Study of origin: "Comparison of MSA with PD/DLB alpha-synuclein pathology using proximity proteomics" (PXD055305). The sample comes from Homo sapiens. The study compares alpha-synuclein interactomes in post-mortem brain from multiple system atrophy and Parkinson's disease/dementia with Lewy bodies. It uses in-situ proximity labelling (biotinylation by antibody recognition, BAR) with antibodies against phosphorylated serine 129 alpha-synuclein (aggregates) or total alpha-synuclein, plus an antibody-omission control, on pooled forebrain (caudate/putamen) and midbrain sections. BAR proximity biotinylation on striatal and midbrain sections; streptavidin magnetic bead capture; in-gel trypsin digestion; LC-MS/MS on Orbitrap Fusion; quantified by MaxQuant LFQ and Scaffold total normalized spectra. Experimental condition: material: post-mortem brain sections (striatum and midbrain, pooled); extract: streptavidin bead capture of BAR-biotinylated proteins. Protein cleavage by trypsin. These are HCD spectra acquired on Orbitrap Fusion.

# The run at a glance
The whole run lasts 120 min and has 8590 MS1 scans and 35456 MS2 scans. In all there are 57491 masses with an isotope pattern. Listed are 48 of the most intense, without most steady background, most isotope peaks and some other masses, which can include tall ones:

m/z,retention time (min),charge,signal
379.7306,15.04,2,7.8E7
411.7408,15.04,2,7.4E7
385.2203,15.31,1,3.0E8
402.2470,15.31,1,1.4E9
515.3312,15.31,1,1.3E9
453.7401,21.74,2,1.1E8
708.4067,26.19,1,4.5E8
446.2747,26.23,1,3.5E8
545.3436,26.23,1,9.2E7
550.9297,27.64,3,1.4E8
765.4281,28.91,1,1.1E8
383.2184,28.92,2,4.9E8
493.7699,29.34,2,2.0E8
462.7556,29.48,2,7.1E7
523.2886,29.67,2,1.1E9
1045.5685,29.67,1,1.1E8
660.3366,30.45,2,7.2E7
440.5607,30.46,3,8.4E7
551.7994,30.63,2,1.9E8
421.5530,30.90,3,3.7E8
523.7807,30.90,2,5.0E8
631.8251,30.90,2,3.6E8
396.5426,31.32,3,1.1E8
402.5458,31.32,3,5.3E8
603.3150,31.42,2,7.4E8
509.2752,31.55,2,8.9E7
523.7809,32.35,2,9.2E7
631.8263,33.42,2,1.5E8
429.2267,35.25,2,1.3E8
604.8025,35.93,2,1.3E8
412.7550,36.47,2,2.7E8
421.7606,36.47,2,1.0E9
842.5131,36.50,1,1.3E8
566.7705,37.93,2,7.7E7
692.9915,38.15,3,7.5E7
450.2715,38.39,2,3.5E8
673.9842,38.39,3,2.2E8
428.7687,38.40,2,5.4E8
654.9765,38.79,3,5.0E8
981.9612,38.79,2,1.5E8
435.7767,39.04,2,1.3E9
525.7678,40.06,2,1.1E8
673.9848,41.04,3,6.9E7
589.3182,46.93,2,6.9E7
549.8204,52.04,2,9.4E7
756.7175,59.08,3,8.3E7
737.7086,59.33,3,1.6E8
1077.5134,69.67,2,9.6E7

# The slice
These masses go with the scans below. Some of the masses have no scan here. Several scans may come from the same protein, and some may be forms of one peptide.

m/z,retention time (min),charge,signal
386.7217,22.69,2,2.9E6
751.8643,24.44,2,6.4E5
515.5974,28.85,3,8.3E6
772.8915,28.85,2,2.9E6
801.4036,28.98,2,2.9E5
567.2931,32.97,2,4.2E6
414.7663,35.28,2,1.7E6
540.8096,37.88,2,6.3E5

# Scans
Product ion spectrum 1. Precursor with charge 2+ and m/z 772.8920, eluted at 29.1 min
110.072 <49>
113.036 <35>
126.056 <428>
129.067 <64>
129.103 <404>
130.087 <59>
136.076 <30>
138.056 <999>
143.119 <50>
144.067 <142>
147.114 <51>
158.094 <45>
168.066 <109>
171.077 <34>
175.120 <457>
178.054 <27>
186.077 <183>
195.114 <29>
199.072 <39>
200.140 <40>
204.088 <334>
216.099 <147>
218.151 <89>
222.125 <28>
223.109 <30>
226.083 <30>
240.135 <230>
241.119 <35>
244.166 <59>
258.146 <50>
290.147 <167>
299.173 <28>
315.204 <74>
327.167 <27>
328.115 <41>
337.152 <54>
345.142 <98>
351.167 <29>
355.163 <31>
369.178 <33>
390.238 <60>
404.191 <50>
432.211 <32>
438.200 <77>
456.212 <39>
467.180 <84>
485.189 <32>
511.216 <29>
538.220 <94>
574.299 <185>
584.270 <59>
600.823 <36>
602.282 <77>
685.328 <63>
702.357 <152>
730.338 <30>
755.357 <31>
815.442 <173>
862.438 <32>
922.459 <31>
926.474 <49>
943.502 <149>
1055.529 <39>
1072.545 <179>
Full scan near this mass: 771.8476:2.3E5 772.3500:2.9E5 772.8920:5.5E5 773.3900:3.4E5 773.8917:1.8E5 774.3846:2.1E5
Ion assignments:
| m/z | ion |
|---|---|
| 175.120 | y1 |
| 290.147 | y2 |
| 404.191 | y3 |
| 574.299 | y5 |
| 702.357 | y6 |
| 815.442 | y7 |
| 943.502 | y8 |
| 1072.545 | y9 |
| 600.823 | y10²⁺ |
| 216.099 | b2 |
| 345.142 | b3 |
| 602.282 | b5 |
| 730.338 | b6 |
| 158.094 | y1-NH3 |
| 685.328 | y6-NH3 |
| 926.474 | y8-NH3 |
| 199.072 | b2-NH3 |
| 328.115 | b3-NH3 |
| 456.212 | b4-NH3 |
| 584.270 | b5-H2O |
| 299.173 | internal LQG |
Proposed sequence: TNEKEQLQGLNDR
Posterior probability: 0.99
Could also be: none

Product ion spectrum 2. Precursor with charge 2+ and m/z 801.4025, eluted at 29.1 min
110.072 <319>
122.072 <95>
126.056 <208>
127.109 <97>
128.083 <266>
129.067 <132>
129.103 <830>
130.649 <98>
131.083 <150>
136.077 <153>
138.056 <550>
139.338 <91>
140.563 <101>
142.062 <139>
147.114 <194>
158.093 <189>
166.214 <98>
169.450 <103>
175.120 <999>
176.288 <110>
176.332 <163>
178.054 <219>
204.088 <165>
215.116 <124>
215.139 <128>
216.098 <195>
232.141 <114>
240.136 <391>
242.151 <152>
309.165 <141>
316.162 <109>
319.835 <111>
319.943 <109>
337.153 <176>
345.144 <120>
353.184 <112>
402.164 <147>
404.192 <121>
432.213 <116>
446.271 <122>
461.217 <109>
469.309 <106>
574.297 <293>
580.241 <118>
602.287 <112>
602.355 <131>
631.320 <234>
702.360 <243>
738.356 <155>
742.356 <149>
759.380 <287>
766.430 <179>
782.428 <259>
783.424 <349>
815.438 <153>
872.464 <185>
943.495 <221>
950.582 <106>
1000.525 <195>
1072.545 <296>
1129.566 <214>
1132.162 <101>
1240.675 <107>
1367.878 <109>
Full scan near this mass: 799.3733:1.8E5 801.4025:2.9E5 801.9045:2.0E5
Compared with scan 1, this peptide measures about 57.02 Da heavier. Recurring here: that scan's b2, b3, b5 and y1. Shifted by that mass: scan 1's y3 to 461.217, y5 to 631.320, y6 to 759.380, y7 to 872.464, y8 to 1000.525.
Ion assignments:
| m/z | ion |
|---|---|
| 175.120 | y1 |
| 461.217 | y3 |
| 574.297 | y4 |
| 631.320 | y5 |
| 759.380 | y6 |
| 872.464 | y7 |
| 1000.525 | y8 |
| 1129.566 | y9 |
| 216.098 | b2 |
| 345.144 | b3 |
| 602.287 | b5 |
| 158.093 | y1-NH3 |
| 742.356 | y6-NH3 |
Proposed sequence: TNEKEQLQGLND[Carbamidomethyl]R
Posterior probability: 0.70
Could also be: something else 0.30

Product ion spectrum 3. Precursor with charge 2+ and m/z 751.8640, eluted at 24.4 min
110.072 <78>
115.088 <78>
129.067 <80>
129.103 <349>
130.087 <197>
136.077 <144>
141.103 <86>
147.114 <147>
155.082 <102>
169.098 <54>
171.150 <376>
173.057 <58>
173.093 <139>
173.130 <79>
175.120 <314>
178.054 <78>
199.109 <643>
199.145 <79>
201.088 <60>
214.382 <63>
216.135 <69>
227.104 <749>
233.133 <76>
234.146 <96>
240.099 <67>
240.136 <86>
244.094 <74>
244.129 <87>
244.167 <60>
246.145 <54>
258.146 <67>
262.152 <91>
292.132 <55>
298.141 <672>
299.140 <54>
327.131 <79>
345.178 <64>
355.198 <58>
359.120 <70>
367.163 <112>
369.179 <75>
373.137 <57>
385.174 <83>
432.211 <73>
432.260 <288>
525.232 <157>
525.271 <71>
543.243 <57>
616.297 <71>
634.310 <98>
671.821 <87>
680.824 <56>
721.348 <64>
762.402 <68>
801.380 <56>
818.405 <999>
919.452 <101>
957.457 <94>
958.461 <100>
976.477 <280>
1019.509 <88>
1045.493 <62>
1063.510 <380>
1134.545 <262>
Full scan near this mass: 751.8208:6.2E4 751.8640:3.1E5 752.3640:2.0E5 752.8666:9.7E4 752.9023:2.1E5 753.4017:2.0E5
Ion assignments:
| m/z | ion |
|---|---|
| 175.120 | y1 |
| 262.152 | y2 |
| 432.260 | y4 |
| 721.348 | y7 |
| 818.405 | y8 |
| 919.452 | y9 |
| 976.477 | y10 |
| 1063.510 | y11 |
| 1134.545 | y12 |
| 680.824 | y14²⁺ |
| 240.136 | b3 |
| 369.179 | b4 |
| 801.380 | y8-NH3 |
| 958.461 | y10-H2O |
| 1045.493 | y11-H2O |
| 671.821 | y14-H2O²⁺ |
| 115.088 | a2 |
| 258.146 | internal AVS |
| 298.141 | internal APE |
| 385.174 | internal PEAS |
| 543.243 | internal PEASGT |
Proposed sequence: AAPEASGTPSSDAVSR
Posterior probability: 0.99
Could also be: none

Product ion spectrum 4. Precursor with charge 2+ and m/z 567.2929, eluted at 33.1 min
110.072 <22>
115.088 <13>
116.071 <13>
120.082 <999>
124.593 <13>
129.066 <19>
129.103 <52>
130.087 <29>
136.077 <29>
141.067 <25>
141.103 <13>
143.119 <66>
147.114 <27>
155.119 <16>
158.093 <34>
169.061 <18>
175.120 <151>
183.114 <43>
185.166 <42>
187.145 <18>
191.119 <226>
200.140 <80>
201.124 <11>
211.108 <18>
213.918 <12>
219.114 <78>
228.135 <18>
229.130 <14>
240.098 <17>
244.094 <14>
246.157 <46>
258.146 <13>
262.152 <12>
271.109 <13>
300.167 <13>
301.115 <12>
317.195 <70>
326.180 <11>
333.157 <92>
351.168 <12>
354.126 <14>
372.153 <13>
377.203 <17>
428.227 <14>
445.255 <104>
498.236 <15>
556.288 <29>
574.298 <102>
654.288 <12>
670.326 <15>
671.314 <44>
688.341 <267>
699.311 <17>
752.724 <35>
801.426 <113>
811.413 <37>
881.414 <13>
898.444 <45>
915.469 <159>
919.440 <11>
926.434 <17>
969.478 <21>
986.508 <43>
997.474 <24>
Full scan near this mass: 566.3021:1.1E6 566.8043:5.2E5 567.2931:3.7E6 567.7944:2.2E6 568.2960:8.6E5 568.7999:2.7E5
Ion assignments:
| m/z | ion |
|---|---|
| 175.120 | y1 |
| 246.157 | y2 |
| 317.195 | y3 |
| 445.255 | y4 |
| 574.298 | y5 |
| 688.341 | y6 |
| 801.426 | y7 |
| 915.469 | y8 |
| 986.508 | y9 |
| 219.114 | b2 |
| 333.157 | b3 |
| 158.093 | y1-NH3 |
| 229.130 | y2-NH3 |
| 300.167 | y3-NH3 |
| 556.288 | y5-H2O |
| 670.326 | y6-H2O |
| 898.444 | y8-NH3 |
| 969.478 | y9-NH3 |
| 671.314 | b6-H2O |
| 191.119 | a2 |
| 200.140 | internal NL-CO |
| 228.135 | internal NL |
| 244.094 | internal NE |
| 372.153 | internal NEQ |
| 120.082 | immonium F |
Proposed sequence: FANLNEQAAR
Posterior probability: 0.99
Could also be: none

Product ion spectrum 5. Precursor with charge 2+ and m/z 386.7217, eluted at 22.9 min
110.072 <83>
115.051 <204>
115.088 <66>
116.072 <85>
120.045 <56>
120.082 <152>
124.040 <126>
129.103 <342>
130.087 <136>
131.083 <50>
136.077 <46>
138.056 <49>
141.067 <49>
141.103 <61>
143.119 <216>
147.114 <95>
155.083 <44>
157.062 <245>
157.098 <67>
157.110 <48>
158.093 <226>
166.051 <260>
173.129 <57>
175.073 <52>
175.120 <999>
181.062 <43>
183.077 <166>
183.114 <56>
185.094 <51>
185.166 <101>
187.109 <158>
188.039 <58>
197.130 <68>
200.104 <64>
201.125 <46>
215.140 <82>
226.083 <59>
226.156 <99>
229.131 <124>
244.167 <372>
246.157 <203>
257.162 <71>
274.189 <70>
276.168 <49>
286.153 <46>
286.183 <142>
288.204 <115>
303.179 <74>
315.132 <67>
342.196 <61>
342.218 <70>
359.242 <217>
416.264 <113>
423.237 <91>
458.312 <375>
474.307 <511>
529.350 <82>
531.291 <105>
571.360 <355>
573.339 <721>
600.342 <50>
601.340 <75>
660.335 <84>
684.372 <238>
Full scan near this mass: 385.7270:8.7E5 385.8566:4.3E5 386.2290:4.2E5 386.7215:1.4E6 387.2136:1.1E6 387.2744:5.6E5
Ion assignments:
| m/z | ion |
|---|---|
| 175.120 | y1 |
| 246.157 | y2 |
| 359.242 | y3 |
| 458.312 | y4 |
| 573.339 | y5 |
| 200.104 | b2 |
| 315.132 | b3 |
| 157.110 | y1-H2O |
| 158.093 | y1-NH3 |
| 229.131 | y2-NH3 |
| 342.218 | y3-NH3 |
| 684.372 | y6-NH3 |
| 342.196 | y6-H2O²⁺ |
| 183.077 | b2-NH3 |
Proposed sequence: AQDVLAR
Posterior probability: 0.99
Could also be: none

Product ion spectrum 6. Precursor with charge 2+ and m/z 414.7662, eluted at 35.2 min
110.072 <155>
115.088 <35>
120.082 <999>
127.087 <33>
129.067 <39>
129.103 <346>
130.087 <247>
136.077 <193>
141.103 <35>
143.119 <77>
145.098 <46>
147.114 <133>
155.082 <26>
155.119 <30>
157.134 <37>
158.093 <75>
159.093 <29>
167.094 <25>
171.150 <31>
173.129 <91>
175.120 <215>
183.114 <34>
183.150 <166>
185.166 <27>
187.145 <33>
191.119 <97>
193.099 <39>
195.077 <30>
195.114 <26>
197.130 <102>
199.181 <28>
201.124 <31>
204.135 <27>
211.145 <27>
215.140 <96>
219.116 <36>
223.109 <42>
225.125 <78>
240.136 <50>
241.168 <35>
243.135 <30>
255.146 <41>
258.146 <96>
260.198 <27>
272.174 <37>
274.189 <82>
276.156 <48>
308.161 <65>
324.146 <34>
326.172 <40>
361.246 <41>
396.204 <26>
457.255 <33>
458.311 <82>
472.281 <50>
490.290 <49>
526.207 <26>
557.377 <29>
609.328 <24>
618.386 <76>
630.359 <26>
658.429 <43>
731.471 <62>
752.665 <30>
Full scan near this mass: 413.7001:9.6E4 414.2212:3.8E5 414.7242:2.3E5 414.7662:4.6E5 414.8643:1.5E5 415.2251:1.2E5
Ion assignments:
| m/z | ion |
|---|---|
| 147.114 | y1 |
| 276.156 | y2 |
| 490.290 | y4 |
| 129.103 | y1-H2O |
| 130.087 | y1-NH3 |
| 258.146 | y2-H2O |
| 472.281 | y4-H2O |
Proposed sequence: KLPTLEK
Posterior probability: 0.60
Could also be: something else 0.40

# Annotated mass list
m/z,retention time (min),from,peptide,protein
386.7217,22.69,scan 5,AQDVLAR,ATP1A2
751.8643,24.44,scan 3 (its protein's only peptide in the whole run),AAPEASGTPSSDAVSR,CORO1A (rests on one peptide)
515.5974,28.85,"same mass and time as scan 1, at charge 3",TNEKEQLQGLNDR,INA
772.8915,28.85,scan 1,TNEKEQLQGLNDR,INA
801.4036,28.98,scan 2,TNEKEQLQGLND[Carbamidomethyl]R (uncertain),"INA, if the peptide is right"
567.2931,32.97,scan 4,FANLNEQAAR,INA
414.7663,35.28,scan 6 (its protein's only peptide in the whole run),KLPTLEK (uncertain),"FSHR, if the peptide is right (rests on one peptide)"
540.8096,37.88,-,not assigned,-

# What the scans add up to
- Scans 1 and 4: 2 peptides of Alpha-internexin (INA, Q16352). These scans cover residues 92-104 and 291-300 of its 499 residues. Scan 2 may belong here too.